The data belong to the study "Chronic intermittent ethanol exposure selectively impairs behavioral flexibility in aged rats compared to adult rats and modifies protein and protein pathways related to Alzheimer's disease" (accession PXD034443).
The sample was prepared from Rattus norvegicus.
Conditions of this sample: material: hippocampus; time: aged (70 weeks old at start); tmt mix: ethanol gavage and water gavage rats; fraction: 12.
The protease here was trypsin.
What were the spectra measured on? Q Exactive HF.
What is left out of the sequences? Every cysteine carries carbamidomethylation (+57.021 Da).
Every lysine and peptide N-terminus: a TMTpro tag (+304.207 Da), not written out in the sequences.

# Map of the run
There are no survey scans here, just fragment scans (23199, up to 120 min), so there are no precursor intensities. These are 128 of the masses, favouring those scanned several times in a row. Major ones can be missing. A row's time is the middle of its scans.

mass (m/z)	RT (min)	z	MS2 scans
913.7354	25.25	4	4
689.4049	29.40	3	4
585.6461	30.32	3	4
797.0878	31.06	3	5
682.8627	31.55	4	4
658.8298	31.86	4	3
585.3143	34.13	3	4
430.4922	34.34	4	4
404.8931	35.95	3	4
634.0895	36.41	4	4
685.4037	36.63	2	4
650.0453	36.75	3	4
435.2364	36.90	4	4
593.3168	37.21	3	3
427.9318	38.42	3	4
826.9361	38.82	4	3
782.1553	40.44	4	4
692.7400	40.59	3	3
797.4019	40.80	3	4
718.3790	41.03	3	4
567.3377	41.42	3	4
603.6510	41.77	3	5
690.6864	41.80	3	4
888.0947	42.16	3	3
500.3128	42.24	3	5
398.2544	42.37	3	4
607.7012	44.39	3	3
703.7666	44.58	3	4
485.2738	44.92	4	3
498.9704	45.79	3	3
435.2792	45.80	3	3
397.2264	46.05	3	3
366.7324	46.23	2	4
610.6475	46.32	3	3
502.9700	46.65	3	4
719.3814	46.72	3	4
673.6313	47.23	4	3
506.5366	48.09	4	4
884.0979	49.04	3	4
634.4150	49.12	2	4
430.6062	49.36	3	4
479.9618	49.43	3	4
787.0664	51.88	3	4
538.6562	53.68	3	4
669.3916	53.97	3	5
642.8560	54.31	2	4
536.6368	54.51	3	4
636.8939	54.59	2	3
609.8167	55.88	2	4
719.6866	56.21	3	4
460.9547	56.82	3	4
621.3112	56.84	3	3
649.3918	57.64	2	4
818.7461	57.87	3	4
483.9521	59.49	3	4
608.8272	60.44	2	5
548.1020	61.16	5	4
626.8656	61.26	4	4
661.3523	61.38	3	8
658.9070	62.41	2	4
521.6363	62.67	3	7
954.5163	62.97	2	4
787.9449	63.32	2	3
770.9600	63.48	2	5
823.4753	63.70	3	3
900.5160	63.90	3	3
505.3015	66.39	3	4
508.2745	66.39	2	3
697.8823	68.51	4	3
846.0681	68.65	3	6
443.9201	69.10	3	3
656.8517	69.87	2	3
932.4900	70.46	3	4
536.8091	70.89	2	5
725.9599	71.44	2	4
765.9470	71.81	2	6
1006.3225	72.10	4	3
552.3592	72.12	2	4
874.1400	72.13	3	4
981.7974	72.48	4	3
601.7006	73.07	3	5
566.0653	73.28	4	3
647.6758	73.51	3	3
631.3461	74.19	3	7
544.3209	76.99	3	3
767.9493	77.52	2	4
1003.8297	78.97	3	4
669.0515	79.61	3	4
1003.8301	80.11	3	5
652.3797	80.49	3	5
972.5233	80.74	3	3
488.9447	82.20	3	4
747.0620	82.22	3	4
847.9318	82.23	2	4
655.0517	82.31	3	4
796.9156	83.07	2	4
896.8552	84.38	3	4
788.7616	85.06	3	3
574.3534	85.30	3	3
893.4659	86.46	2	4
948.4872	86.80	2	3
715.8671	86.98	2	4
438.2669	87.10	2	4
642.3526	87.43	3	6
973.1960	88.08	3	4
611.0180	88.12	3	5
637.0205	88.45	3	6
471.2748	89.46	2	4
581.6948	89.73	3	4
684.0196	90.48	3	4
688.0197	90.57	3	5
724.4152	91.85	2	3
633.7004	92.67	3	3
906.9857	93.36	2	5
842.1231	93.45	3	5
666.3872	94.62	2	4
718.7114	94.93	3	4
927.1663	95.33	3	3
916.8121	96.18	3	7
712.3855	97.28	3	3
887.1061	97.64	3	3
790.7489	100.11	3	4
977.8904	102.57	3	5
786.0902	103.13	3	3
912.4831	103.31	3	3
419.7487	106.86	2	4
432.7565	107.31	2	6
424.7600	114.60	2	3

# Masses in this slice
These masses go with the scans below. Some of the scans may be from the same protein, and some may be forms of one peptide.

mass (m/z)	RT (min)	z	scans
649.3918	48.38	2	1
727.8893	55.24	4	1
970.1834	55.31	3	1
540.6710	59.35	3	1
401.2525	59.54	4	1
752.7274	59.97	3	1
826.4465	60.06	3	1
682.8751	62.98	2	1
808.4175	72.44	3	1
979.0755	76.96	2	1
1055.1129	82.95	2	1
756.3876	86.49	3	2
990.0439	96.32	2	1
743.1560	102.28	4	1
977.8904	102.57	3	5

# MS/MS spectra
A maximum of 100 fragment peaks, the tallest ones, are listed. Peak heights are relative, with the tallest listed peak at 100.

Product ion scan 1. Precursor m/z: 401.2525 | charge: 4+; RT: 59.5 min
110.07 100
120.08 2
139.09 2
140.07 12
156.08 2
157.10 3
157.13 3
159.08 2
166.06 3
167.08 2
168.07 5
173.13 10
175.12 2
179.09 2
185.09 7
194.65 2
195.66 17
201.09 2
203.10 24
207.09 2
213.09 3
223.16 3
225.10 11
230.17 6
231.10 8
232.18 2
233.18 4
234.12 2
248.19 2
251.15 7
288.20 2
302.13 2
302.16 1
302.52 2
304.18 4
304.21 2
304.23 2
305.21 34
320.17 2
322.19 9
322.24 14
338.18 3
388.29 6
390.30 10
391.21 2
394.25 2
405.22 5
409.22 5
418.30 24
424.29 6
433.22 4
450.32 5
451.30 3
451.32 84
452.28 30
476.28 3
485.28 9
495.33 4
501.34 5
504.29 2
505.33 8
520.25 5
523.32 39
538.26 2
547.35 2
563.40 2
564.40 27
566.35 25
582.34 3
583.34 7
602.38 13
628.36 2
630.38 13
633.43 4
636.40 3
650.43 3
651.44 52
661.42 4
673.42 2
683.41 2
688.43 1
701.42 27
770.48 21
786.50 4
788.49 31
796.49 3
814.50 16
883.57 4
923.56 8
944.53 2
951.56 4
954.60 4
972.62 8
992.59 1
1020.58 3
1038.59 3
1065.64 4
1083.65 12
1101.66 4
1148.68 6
Putative peptide: IT[Dehydrated]EALHSIK (confidence 75%) or ITE[Dehydrated]ALHSIK (confidence 15%)
The fragments leave the site open.
Source protein: Carbonic anhydrase 2 (Ca2, P27139)
Peak labels, taking the likeliest candidate: 451.32 y1; 564.40 y2; 651.44 y3; 788.49 y4; 451.30 y5(2+); 972.62 y6; 1101.66 y7; 418.30 b1; 501.34 b2; 630.38 b3; 701.42 b4; 814.50 b5; 951.56 b6; 1038.59 b7; 633.43 y3-H2O; 770.48 y4-H2O; 883.57 y5-H2O; 954.60 y6-H2O; 1083.65 y7-H2O; 683.41 b4-H2O; 796.49 b5-H2O; 1020.58 b7-H2O; 390.30 a1; 602.38 a3; 673.42 a4; 786.50 a5; 923.56 a6; 185.09 int T[Dehydrated]E-CO; 201.09 int EA; 207.09 int HS-H2O; 213.09 int T[Dehydrated]E; 223.16 int LH-CO; 225.10 int HS; 251.15 int LH; 320.17 int LHS-H2O; 322.19 int ALH; 338.18 int LHS; 409.22 int ALHS; 110.07 imm(H); 305.21 tag ion

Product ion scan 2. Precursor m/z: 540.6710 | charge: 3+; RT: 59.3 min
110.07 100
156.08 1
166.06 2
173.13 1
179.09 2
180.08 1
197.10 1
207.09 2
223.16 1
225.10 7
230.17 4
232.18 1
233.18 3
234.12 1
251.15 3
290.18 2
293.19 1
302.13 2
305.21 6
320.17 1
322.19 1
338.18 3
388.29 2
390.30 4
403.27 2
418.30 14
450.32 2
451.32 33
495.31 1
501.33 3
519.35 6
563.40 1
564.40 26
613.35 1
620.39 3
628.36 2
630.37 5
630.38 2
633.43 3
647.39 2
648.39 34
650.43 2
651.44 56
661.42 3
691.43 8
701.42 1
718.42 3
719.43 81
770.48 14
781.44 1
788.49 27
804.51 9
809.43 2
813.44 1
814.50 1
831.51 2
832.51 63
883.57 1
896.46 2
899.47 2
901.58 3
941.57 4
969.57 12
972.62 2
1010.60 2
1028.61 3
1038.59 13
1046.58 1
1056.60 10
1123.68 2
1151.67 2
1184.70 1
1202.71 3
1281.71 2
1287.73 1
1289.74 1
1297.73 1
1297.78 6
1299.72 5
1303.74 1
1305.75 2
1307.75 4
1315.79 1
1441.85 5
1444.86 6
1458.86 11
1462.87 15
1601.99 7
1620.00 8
Putative peptide: ITEALHSIK (confidence 99%)
Source protein: Carbonic anhydrase 2 (Ca2, P27139)
Peak labels: 451.32 y1; 564.40 y2; 651.44 y3; 788.49 y4; 901.58 y5; 972.62 y6; 1202.71 y8; 418.30 b1; 519.35 b2; 648.39 b3; 719.43 b4; 832.51 b5; 969.57 b6; 1056.60 b7; 633.43 y3-H2O; 770.48 y4-H2O; 883.57 y5-H2O; 1184.70 y8-H2O; 501.33 b2-H2O; 630.38 b3-H2O; 701.42 b4-H2O; 814.50 b5-H2O; 1038.59 b7-H2O; 1151.67 b8-H2O; 390.30 a1; 620.39 a3; 691.43 a4; 804.51 a5; 941.57 a6; 1028.61 a7; 1620.00 precursor; 197.10 int HS-CO; 207.09 int HS-H2O; 223.16 int LH-CO; 225.10 int HS; 251.15 int LH; 302.13 int TEA; 320.17 int LHS-H2O; 322.19 int ALH; 338.18 int LHS; 110.07 imm(H); 305.21 tag ion

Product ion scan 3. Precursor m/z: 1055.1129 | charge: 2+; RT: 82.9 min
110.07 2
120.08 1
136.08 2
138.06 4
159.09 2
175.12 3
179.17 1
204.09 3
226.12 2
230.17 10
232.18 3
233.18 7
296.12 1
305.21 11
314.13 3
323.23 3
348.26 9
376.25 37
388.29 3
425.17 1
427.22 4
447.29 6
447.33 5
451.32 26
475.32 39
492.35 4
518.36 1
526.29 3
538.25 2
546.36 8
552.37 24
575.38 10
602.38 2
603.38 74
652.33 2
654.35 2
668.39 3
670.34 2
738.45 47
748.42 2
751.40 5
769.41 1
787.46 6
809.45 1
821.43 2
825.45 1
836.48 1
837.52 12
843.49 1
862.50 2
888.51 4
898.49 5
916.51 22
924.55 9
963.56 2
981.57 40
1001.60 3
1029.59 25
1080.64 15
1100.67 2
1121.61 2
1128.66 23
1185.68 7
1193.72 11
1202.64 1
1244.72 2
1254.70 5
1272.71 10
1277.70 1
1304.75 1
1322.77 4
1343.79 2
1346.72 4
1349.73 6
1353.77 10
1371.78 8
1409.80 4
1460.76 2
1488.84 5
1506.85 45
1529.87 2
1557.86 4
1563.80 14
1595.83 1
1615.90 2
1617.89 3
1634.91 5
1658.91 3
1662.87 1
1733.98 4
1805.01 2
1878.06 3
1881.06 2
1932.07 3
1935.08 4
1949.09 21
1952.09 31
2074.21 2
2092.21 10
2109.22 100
Putative peptide: AVQPSELVGSVWTK (confidence 99%)
Source protein: Son of sevenless homolog 1 (Drosophila) (Sos1, A6H9Q3)
Peak labels: 451.32 y1; 552.37 y2; 738.45 y3; 837.52 y4; 924.55 y5; 981.57 y6; 1080.64 y7; 1193.72 y8; 1322.77 y9; 1409.80 y10; 1506.85 y11; 1634.91 y12; 1733.98 y13; 376.25 b1; 475.32 b2; 603.38 b3; 787.46 b5; 916.51 b6; 1029.59 b7; 1128.66 b8; 1185.68 b9; 1272.71 b10; 1371.78 b11; 1557.86 b12; 1658.91 b13; 963.56 y6-H2O; 1304.75 y9-H2O; 1488.84 y11-H2O; 1617.89 y12-NH3; 809.45 y12-NH3(2+); 898.49 b6-H2O; 1254.70 b10-H2O; 1353.77 b11-H2O; 348.26 a1; 447.33 a2; 575.38 a3; 888.51 a6; 1001.60 a7; 1100.67 a8; 1244.72 a10; 1343.79 a11; 1529.87 a12; 2109.22 precursor; 226.12 int QP; 296.12 int PSE-H2O; 314.13 int PSE; 427.22 int PSEL; 526.29 int PSELV; 159.09 imm(W); 305.21 tag ion

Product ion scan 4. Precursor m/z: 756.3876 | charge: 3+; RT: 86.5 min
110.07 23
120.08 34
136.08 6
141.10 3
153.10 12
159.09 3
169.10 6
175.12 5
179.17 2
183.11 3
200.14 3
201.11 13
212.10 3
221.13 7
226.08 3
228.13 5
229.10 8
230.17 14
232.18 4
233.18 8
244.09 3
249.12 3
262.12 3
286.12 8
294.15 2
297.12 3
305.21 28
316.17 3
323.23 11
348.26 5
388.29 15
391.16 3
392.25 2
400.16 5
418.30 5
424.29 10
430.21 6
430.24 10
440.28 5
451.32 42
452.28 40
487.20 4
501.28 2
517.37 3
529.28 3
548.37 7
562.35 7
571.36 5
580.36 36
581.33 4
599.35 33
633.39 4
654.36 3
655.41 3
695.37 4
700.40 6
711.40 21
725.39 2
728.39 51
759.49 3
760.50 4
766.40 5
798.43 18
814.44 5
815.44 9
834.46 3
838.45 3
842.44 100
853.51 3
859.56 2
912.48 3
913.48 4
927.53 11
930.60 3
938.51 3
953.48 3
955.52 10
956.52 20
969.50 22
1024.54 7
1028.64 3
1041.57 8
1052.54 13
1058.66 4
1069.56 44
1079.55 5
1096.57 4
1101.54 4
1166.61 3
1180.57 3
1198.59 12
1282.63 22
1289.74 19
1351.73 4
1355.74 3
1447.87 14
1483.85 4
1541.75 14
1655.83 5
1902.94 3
Putative peptide: FFENLNPMGNSMEK via the M+1 peak (confidence 99%)
Source protein: Son of sevenless homolog 1 (Drosophila) (Sos1, A6H9Q3)
Peak labels: 451.32 y1; 580.36 y2; 711.40 y3; 798.43 y4; 912.48 y5; 969.50 y6; 452.28 b1; 599.35 b2; 728.39 b3; 842.44 b4; 955.52 b5; 1069.56 b6; 1166.61 b7; 562.35 y2-H2O; 1180.57 y8-NH3; 1052.54 b6-NH3; 424.29 a1; 571.36 a2; 700.40 a3; 814.44 a4; 927.53 a5; 1041.57 a6; 200.14 int NL-CO; 201.11 int PM-CO; 212.10 int NP; 226.08 int EN-H2O; 228.13 int NL; 229.10 int PM; 244.09 int EN; 286.12 int PMG; 391.16 int FEN; 400.16 int NPMG; 487.20 int PMGNS; 120.08 imm(F); 305.21 tag ion; 815.44 a4 13C; 913.48 y5 13C; 956.52 b5 13C

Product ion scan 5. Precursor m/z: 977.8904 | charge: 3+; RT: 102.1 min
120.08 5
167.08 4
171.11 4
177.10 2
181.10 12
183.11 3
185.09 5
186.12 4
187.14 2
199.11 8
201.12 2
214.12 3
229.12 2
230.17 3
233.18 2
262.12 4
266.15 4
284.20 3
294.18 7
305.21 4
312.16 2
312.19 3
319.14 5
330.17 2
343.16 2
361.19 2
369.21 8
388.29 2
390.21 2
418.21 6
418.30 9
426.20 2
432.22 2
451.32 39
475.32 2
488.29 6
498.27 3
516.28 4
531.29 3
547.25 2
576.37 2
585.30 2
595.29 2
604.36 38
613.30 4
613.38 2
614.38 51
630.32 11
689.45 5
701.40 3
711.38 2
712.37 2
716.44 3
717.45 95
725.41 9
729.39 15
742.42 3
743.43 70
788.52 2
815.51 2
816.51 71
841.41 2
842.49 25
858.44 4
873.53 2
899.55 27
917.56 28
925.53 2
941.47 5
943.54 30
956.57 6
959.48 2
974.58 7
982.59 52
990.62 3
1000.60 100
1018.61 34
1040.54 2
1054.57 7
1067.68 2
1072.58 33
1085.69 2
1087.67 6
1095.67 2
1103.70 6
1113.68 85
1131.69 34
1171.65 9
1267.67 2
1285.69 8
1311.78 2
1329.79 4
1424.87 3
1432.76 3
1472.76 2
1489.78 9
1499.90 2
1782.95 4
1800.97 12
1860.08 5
Putative peptide: LGEIVTTIPTIGFNVETVEYK (confidence 99%)
Source protein: ADP-ribosylation factor 1 (Arf1, P84079) (or a close relative)
Peak labels: 451.32 y1; 614.38 y2; 743.43 y3; 842.49 y4; 943.54 y5; 1072.58 y6; 1171.65 y7; 1285.69 y8; 1432.76 y9; 1489.78 y10; 1800.97 y13; 418.30 b1; 475.32 b2; 604.36 b3; 717.45 b4; 816.51 b5; 917.56 b6; 1018.61 b7; 1131.69 b8; 1329.79 b10; 1499.90 b12; 1860.08 b15; 725.41 y3-H2O; 925.53 y5-H2O; 1054.57 y6-H2O; 1267.67 y8-H2O; 1472.76 y10-NH3; 1782.95 y13-H2O; 899.55 b6-H2O; 1000.60 b7-H2O; 1113.68 b8-H2O; 1311.78 b10-H2O; 1424.87 b11-H2O; 576.37 a3; 689.45 a4; 788.52 a5; 990.62 a7; 1103.70 a8; 171.11 int IG; 181.10 int PT-H2O; 183.11 int VT-H2O; 186.12 int NV-CO; 199.11 int PT; 201.12 int VT; 214.12 int NV; 229.12 int VE; 262.12 int FN; 294.18 int TIP-H2O; 312.16 int VET-H2O; 312.19 int TIP; 319.14 int GFN; 330.17 int VET; 343.16 int NVE; 361.19 int FNV; 369.21 int PTIG; 418.21 int GFNV; 432.22 int IGFN; 516.28 int PTIGF; 630.32 int PTIGFN; 120.08 imm(F); 305.21 tag ion

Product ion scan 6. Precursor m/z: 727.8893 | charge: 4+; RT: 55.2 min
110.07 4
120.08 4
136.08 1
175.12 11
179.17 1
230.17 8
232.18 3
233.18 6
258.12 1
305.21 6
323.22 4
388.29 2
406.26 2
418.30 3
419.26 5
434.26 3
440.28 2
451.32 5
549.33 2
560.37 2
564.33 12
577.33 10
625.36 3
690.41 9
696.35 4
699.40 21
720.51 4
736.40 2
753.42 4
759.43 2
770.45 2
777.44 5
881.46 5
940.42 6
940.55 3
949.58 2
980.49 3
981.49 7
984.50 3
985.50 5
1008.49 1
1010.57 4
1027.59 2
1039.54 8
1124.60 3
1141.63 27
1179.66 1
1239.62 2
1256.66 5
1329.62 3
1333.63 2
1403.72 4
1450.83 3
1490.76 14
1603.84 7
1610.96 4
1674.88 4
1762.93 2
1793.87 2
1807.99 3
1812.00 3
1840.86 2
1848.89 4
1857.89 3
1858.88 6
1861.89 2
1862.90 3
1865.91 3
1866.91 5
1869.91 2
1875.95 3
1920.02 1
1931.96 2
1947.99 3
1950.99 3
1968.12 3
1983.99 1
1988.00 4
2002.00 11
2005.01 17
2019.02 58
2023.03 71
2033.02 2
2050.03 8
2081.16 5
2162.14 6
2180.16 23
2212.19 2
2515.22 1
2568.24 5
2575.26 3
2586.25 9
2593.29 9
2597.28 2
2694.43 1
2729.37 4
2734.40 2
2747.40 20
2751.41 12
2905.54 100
Putative peptide: EFDEDLEDKTENDKIR (confidence 90%)
Source protein: Neuronal-specific septin-3 (Septin3, Q9WU34)
Peak labels: 175.12 y1; 720.51 y3; 949.58 y5; 1179.66 y7; 434.26 b1; 696.35 b3; 940.42 b5; 980.49 b11(2+); 406.26 a1; 120.08 imm(F); 305.21 tag ion

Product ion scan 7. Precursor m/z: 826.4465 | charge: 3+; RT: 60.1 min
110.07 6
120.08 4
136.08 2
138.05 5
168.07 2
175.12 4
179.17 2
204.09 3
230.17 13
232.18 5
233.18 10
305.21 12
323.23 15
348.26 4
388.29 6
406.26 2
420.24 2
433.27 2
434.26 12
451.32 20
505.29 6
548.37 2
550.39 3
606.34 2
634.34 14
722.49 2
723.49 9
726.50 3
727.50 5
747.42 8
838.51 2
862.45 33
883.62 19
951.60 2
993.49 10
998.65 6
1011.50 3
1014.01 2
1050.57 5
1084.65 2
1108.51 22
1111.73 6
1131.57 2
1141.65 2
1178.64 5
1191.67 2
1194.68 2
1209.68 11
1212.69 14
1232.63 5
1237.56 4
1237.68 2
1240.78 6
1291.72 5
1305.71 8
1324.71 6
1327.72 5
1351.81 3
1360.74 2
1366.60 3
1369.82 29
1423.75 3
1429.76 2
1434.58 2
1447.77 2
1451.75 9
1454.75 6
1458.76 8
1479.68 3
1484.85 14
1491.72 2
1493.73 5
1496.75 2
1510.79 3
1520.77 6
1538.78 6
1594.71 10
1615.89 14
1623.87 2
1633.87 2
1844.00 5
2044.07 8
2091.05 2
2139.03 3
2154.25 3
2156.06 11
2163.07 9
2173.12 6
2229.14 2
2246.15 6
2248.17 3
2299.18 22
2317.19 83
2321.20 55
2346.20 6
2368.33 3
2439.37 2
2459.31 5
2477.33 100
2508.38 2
Putative peptide: EAELDMN[Deamidated]EELDKK (confidence 99%)
Source protein: Platelet-activating factor acetylhydrolase IB subunit alpha (Pafah1b1, P63004)
Peak labels: 451.32 y1; 883.62 y2; 998.65 y3; 1111.73 y4; 1240.78 y5; 1369.82 y6; 1484.85 y7; 1615.89 y8; 1844.00 y10; 2044.07 y12; 434.26 b1; 505.29 b2; 634.34 b3; 747.42 b4; 862.45 b5; 993.49 b6; 1108.51 b7; 1237.56 b8; 1366.60 b9; 1479.68 b10; 1594.71 b11; 1014.01 b12(2+); 1351.81 y6-H2O; 406.26 a1; 606.34 a3; 2477.33 precursor; 305.21 tag ion

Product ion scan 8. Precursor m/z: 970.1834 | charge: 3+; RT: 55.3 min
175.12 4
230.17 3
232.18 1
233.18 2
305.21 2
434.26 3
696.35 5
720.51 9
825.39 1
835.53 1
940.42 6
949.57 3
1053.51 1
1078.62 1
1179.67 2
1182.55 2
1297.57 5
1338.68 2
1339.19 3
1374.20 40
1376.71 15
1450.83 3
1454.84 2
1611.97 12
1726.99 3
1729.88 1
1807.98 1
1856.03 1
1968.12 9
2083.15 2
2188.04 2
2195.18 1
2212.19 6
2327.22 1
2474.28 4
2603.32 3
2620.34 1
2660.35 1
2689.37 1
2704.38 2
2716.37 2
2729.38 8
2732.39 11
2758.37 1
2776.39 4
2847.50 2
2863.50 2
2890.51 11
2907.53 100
The same neutral mass as scan 6, at another charge and at about the same time. Shared peaks include scan 6's b1, b3, b5, y1, y3, y5 and y7.
Putative peptide: EFDEDLEDKTENDKIR (confidence 99%)
Source protein: Neuronal-specific septin-3 (Septin3, Q9WU34)
Peak labels: 175.12 y1; 720.51 y3; 835.53 y4; 949.57 y5; 1078.62 y6; 1179.67 y7; 1611.97 y8; 1726.99 y9; 1856.03 y10; 434.26 b1; 696.35 b3; 825.39 b4; 940.42 b5; 1053.51 b6; 1182.55 b7; 1297.57 b8; 1729.88 b9; 2195.18 y13-H2O; 2603.32 b14-H2O; 305.21 tag ion

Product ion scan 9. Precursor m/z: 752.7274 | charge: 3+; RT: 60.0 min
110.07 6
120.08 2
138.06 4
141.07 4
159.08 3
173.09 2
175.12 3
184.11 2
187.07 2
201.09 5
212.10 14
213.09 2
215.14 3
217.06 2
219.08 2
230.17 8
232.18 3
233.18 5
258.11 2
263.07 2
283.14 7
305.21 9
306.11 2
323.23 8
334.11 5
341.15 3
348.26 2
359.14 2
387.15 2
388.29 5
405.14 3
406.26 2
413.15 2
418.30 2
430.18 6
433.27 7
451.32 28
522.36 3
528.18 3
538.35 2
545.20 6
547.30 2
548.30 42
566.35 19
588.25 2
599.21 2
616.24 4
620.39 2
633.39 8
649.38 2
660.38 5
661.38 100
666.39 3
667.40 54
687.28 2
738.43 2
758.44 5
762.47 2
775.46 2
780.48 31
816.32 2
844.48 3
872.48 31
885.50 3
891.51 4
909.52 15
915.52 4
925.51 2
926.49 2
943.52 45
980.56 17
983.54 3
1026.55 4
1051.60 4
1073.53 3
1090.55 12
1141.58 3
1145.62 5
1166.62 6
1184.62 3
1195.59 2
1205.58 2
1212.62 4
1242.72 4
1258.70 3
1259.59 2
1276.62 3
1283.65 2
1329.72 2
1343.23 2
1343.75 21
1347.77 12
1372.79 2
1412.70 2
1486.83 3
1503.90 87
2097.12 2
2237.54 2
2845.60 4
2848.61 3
Putative peptide: QDLPNAM[Oxidation]N[Deamidated]AAEITDK (confidence 99%)
Source protein: ADP-ribosylation factor 1 (Arf1, P84079) (or a close relative)
Peak labels: 451.32 y1; 566.35 y2; 667.40 y3; 780.48 y4; 909.52 y5; 980.56 y6; 1051.60 y7; 1166.62 y8; 433.27 b1; 548.30 b2; 661.38 b3; 758.44 b4; 872.48 b5; 943.52 b6; 1090.55 b7; 1205.58 b8; 1276.62 b9; 649.38 y3-H2O; 762.47 y4-H2O; 891.51 y5-H2O; 925.51 b6-H2O; 926.49 b6-NH3; 1026.55 b7-CH4SO; 1073.53 b7-NH3; 1141.58 b8-CH4SO; 1212.62 b9-CH4SO; 1259.59 b9-NH3; 1283.65 b10-CH4SO; 1412.70 b11-CH4SO; 633.39 a3; 844.48 a5; 915.52 a6; 159.08 int N[Deamidated]A-CO; 173.09 int AE-CO; 184.11 int PN-CO; 187.07 int N[Deamidated]A; 201.09 int AE; 212.10 int PN; 215.14 int IT; 219.08 int AM[Oxidation]; 258.11 int N[Deamidated]AA; 263.07 int M[Oxidation]N[Deamidated]; 283.14 int PNA; 334.11 int AM[Oxidation]N[Deamidated]; 387.15 int N[Deamidated]AAE; 405.14 int AM[Oxidation]N[Deamidated]A; 430.18 int PNAM[Oxidation]; 545.20 int PNAM[Oxidation]N[Deamidated]; 616.24 int PNAM[Oxidation]N[Deamidated]A; 305.21 tag ion

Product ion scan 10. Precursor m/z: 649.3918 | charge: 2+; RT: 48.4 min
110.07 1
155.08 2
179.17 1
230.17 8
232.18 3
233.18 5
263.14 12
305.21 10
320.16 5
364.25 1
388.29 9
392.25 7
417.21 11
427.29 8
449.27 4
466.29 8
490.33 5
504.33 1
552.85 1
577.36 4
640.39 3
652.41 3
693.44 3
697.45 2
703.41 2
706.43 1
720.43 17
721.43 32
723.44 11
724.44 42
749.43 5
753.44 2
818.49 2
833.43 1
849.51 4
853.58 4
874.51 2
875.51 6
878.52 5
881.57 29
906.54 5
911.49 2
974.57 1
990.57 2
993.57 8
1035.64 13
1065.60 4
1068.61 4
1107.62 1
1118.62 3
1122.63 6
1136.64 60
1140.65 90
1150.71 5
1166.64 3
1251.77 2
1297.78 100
Putative peptide: SGKPGPF (confidence 95%)
Source protein: Platelet-activating factor acetylhydrolase IB subunit alpha (Pafah1b1, P63004)
Peak labels: 263.14 y2; 320.16 y3; 417.21 y4; 849.51 y5; 906.54 y6; 392.25 b1; 449.27 b2; 881.57 b3; 1035.64 b5; 364.25 a1; 853.58 a3; 640.39 precursor-H2O(2+); 1297.78 precursor; 305.21 tag ion

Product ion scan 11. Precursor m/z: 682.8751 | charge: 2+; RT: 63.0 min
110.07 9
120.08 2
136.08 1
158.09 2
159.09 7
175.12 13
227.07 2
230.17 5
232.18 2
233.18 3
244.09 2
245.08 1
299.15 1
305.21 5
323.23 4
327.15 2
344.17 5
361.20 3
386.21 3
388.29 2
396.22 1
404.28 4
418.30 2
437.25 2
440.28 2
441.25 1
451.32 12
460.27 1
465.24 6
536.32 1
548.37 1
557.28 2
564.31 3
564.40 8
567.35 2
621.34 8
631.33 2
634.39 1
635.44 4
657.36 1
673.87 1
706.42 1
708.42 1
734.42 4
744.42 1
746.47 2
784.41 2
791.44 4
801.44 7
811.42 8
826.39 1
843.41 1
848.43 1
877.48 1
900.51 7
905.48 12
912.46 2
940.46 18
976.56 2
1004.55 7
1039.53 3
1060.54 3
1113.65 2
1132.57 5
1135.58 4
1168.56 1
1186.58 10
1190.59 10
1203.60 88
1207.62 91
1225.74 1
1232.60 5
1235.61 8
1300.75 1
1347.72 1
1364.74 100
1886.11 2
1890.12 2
Putative peptide: CVGLGNVWR (confidence 99%)
Source protein: Sodium-dependent proline transporter (Slc6a7, P28573) (or a close relative)
Peak labels: 175.12 y1; 361.20 y2; 460.27 y3; 631.33 y5; 744.42 y6; 801.44 y7; 900.51 y8; 465.24 b1; 564.31 b2; 621.34 b3; 734.42 b4; 791.44 b5; 905.48 b6; 1004.55 b7; 158.09 y1-NH3; 344.17 y2-NH3; 557.28 y4-NH3; 784.41 y7-NH3; 437.25 a1; 536.32 a2; 706.42 a4; 877.48 a6; 976.56 a7; 673.87 precursor-H2O(2+); 1364.74 precursor; 159.09 imm(W); 305.21 tag ion

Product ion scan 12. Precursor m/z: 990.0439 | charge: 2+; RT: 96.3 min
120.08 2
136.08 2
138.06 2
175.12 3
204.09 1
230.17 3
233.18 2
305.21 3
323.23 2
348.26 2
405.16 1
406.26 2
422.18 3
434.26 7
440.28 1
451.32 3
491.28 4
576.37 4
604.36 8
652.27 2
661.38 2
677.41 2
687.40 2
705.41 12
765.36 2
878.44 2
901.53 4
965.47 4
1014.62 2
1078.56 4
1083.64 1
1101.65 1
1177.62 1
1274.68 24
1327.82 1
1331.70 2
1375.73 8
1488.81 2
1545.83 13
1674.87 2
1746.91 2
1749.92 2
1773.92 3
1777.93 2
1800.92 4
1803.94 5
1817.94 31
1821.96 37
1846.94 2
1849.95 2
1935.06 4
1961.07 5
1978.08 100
Putative peptide: EGLTPVLSLLTECSR (confidence 99%)
Source protein: Chaperone Ric-8B (Ric8b, Q80ZG0)
Peak labels: 175.12 y1; 422.18 y3; 652.27 y5; 765.36 y6; 878.44 y7; 965.47 y8; 1078.56 y9; 1177.62 y10; 1274.68 y11; 1375.73 y12; 1488.81 y13; 1545.83 y14; 434.26 b1; 491.28 b2; 604.36 b3; 705.41 b4; 901.53 b6; 1014.62 b7; 1101.65 b8; 1327.82 b10; 405.16 y3-NH3; 687.40 b4-H2O; 1083.64 b8-H2O; 406.26 a1; 576.37 a3; 677.41 a4; 305.21 tag ion

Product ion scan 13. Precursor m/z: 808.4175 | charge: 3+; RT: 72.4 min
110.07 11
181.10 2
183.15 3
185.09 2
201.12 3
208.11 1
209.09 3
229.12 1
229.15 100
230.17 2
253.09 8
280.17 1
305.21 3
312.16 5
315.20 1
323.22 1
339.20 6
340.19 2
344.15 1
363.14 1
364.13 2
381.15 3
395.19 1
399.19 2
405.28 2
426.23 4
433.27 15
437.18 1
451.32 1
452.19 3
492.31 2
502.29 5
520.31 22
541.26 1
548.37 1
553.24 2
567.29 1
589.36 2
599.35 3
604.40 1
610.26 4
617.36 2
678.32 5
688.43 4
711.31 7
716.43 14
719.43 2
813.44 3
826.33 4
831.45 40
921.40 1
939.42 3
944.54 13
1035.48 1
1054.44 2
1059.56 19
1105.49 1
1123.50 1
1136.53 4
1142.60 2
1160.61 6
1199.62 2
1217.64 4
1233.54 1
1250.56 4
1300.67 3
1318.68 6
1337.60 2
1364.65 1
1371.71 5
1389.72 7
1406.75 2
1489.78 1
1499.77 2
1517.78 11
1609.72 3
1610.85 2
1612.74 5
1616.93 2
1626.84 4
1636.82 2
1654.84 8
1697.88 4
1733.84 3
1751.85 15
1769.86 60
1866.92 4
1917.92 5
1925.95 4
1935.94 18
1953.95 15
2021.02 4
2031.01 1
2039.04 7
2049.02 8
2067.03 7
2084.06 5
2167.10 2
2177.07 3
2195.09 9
Putative peptide: QSPVDIDTGTAQHDPSLQPL (confidence 99%)
Source protein: Carbonic anhydrase 2 (Ca2, P27139)
Peak labels: 229.15 y2; 433.27 b1; 520.31 b2; 617.36 b3; 716.43 b4; 831.45 b5; 944.54 b6; 1059.56 b7; 1160.61 b8; 1217.64 b9; 1318.68 b10; 1389.72 b11; 1517.78 b12; 1654.84 b13; 1769.86 b14; 1866.92 b15; 1953.95 b16; 2067.03 b17; 2195.09 b18; 339.20 y3-H2O; 340.19 y3-NH3; 502.29 b2-H2O; 599.35 b3-H2O; 813.44 b5-H2O; 1142.60 b8-H2O; 1199.62 b9-H2O; 1300.67 b10-H2O; 1371.71 b11-H2O; 1499.77 b12-H2O; 1636.82 b13-H2O; 1751.85 b14-H2O; 1935.94 b16-H2O; 2049.02 b17-H2O; 2177.07 b18-H2O; 405.28 a1; 492.31 a2; 589.36 a3; 688.43 a4; 1489.78 a12; 1626.84 a13; 1925.95 a16; 2039.04 a17; 2167.10 a18; 185.09 int SP; 201.12 int SL; 229.12 int DI; 253.09 int HD; 312.16 int PVD; 344.15 int DID; 381.15 int QHD; 399.19 int SPVD; 426.23 int PSLQ; 437.18 int HDPS; 452.19 int AQHD; 110.07 imm(H); 305.21 tag ion

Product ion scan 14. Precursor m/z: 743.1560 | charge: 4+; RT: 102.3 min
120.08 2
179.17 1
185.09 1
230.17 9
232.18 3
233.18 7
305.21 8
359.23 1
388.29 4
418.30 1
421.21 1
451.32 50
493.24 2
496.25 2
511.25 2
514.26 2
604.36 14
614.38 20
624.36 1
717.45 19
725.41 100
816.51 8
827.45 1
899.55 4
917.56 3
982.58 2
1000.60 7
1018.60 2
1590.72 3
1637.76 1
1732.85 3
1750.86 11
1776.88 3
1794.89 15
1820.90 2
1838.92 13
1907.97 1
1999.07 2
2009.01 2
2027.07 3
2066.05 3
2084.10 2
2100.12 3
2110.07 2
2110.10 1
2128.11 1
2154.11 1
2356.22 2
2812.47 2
Compared with scan 5, the neutral mass is about 37.95 Da heavier. Shared peaks include scan 5's b1, b3, b4, b5, b6, b7, y1 and y2. Moved by the same mass: that scan's y13 to 1838.92.
Putative peptide: LGEIVTTIPTIGFNVETVEYK + a calcium ion in place of two protons (+37.947 Da) (site open) (confidence 90%)
Source protein: ADP-ribosylation factor 1 (Arf1, P84079) (or a close relative)
Peak labels: 451.32 y1; 614.38 y2; 1838.92 y13; 2154.11 y16; 418.30 b1; 604.36 b3; 717.45 b4; 816.51 b5; 917.56 b6; 1018.60 b7; 2027.07 b16; 2128.11 b17; 2356.22 b19; 725.41 y3-H2O; 1820.90 y13-H2O; 899.55 b6-H2O; 1000.60 b7-H2O; 2110.10 b17-H2O; 1999.07 a16; 2100.12 a17; 120.08 imm(F); 305.21 tag ion

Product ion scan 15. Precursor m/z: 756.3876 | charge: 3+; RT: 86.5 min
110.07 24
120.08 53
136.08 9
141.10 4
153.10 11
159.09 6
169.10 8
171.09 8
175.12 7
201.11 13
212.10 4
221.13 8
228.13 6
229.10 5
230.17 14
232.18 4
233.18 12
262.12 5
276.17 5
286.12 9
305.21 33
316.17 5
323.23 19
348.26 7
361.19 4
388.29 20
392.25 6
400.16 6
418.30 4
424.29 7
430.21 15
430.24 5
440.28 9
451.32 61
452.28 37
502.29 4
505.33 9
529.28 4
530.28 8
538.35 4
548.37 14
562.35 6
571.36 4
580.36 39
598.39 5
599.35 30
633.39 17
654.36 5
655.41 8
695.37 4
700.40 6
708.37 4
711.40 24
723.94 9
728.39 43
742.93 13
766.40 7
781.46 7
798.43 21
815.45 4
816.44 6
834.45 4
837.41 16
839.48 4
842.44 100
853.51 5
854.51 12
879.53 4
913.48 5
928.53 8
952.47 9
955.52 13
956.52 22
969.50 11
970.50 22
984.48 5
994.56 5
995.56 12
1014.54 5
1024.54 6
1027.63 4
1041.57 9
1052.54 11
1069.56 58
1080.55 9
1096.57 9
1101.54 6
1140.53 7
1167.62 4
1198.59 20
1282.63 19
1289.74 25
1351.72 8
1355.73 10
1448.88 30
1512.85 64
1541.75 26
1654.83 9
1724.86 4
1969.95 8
Putative peptide: FFENLNPMGNSMEK via the M+1 peak (confidence 98%)
Source protein: Son of sevenless homolog 1 (Drosophila) (Sos1, A6H9Q3)
Peak labels: 451.32 y1; 580.36 y2; 711.40 y3; 798.43 y4; 969.50 y6; 452.28 b1; 599.35 b2; 728.39 b3; 842.44 b4; 955.52 b5; 1069.56 b6; 562.35 y2-H2O; 952.47 y6-NH3; 1052.54 b6-NH3; 424.29 a1; 571.36 a2; 700.40 a3; 1041.57 a6; 286.12 int PMG; 400.16 int NPMG; 120.08 imm(F); 305.21 tag ion; 956.52 b5 13C; 970.50 y6 13C

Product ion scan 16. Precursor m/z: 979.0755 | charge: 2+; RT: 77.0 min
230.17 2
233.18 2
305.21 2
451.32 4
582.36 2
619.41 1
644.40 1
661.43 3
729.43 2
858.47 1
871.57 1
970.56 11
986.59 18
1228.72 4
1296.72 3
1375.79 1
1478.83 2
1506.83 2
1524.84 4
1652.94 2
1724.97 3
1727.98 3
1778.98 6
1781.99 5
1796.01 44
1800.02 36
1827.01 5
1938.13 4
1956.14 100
Putative peptide: SLRPLDIEFMK (confidence 90%) or SLRPLDLEFMK (confidence 10%)
Leucine and isoleucine cannot be told apart here.
Source protein: Neuronal-specific septin-3 (Septin3, Q9WU34) (or a close relative)
Peak labels, taking the likeliest candidate: 451.32 y1; 582.36 y2; 729.43 y3; 858.47 y4; 1296.72 y8; 661.43 b3; 871.57 b5; 986.59 b6; 1228.72 b8; 1375.79 b9; 1506.83 b10; 644.40 b3-NH3; 1478.83 a10; 970.56 precursor-NH3(2+); 305.21 tag ion

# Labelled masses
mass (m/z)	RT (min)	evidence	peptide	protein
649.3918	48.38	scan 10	SGKPGPF	Pafah1b1
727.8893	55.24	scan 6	EFDEDLEDKTENDKIR	Septin3
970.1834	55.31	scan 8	EFDEDLEDKTENDKIR	Septin3
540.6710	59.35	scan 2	ITEALHSIK	Ca2
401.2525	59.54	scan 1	IT[Dehydrated]EALHSIK (site uncertain)	Ca2
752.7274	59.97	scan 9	QDLPNAM[Oxidation]N[Deamidated]AAEITDK	Arf1 (or a close relative)
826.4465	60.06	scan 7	EAELDMN[Deamidated]EELDKK	Pafah1b1
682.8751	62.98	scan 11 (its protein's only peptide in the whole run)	CVGLGNVWR	Slc6a7 (or a close relative) (rests on one peptide)
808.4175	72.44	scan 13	QSPVDIDTGTAQHDPSLQPL	Ca2
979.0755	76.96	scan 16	SLRPLDIEFMK	Septin3 (or a close relative)
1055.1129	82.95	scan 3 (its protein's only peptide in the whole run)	AVQPSELVGSVWTK	Sos1 (rests on one peptide)
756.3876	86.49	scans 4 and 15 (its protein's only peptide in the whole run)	FFENLNPMGNSMEK via the M+1 peak	Sos1 (rests on one peptide)
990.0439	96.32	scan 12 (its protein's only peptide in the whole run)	EGLTPVLSLLTECSR	Ric8b (rests on one peptide)
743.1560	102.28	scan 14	LGEIVTTIPTIGFNVETVEYK plus a calcium ion in place of two protons (+37.947 Da), site not determined	Arf1 (or a close relative)
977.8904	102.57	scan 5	LGEIVTTIPTIGFNVETVEYK	Arf1 (or a close relative)

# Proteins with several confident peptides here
- Scans 1, 2 and 13: 2 peptides of Carbonic anhydrase 2 (Ca2, P27139). These scans cover residues 28-47 and 159-167 of its 260 residues.
- Scans 3, 4 and 15: 2 peptides of Son of sevenless homolog 1 (Drosophila) (Sos1, A6H9Q3). These scans cover residues 798-811 and 990-1003 of its 1319 residues.
- Scans 5, 9 and 14: 2 peptides of ADP-ribosylation factor 1 (Arf1, P84079). These scans cover residues 39-59 and 128-142 of its 181 residues. Each could also come from a close relative.
- Scans 6, 8 and 16: 2 peptides of Neuronal-specific septin-3 (Septin3, Q9WU34). These scans cover residues 184-194 and 240-255 of its 358 residues. 1 of the peptides could also come from a close relative.
- Scans 7 and 10: 2 peptides of Platelet-activating factor acetylhydrolase IB subunit alpha (Pafah1b1, P63004). These scans cover residues 34-46 and 304-310 of its 410 residues.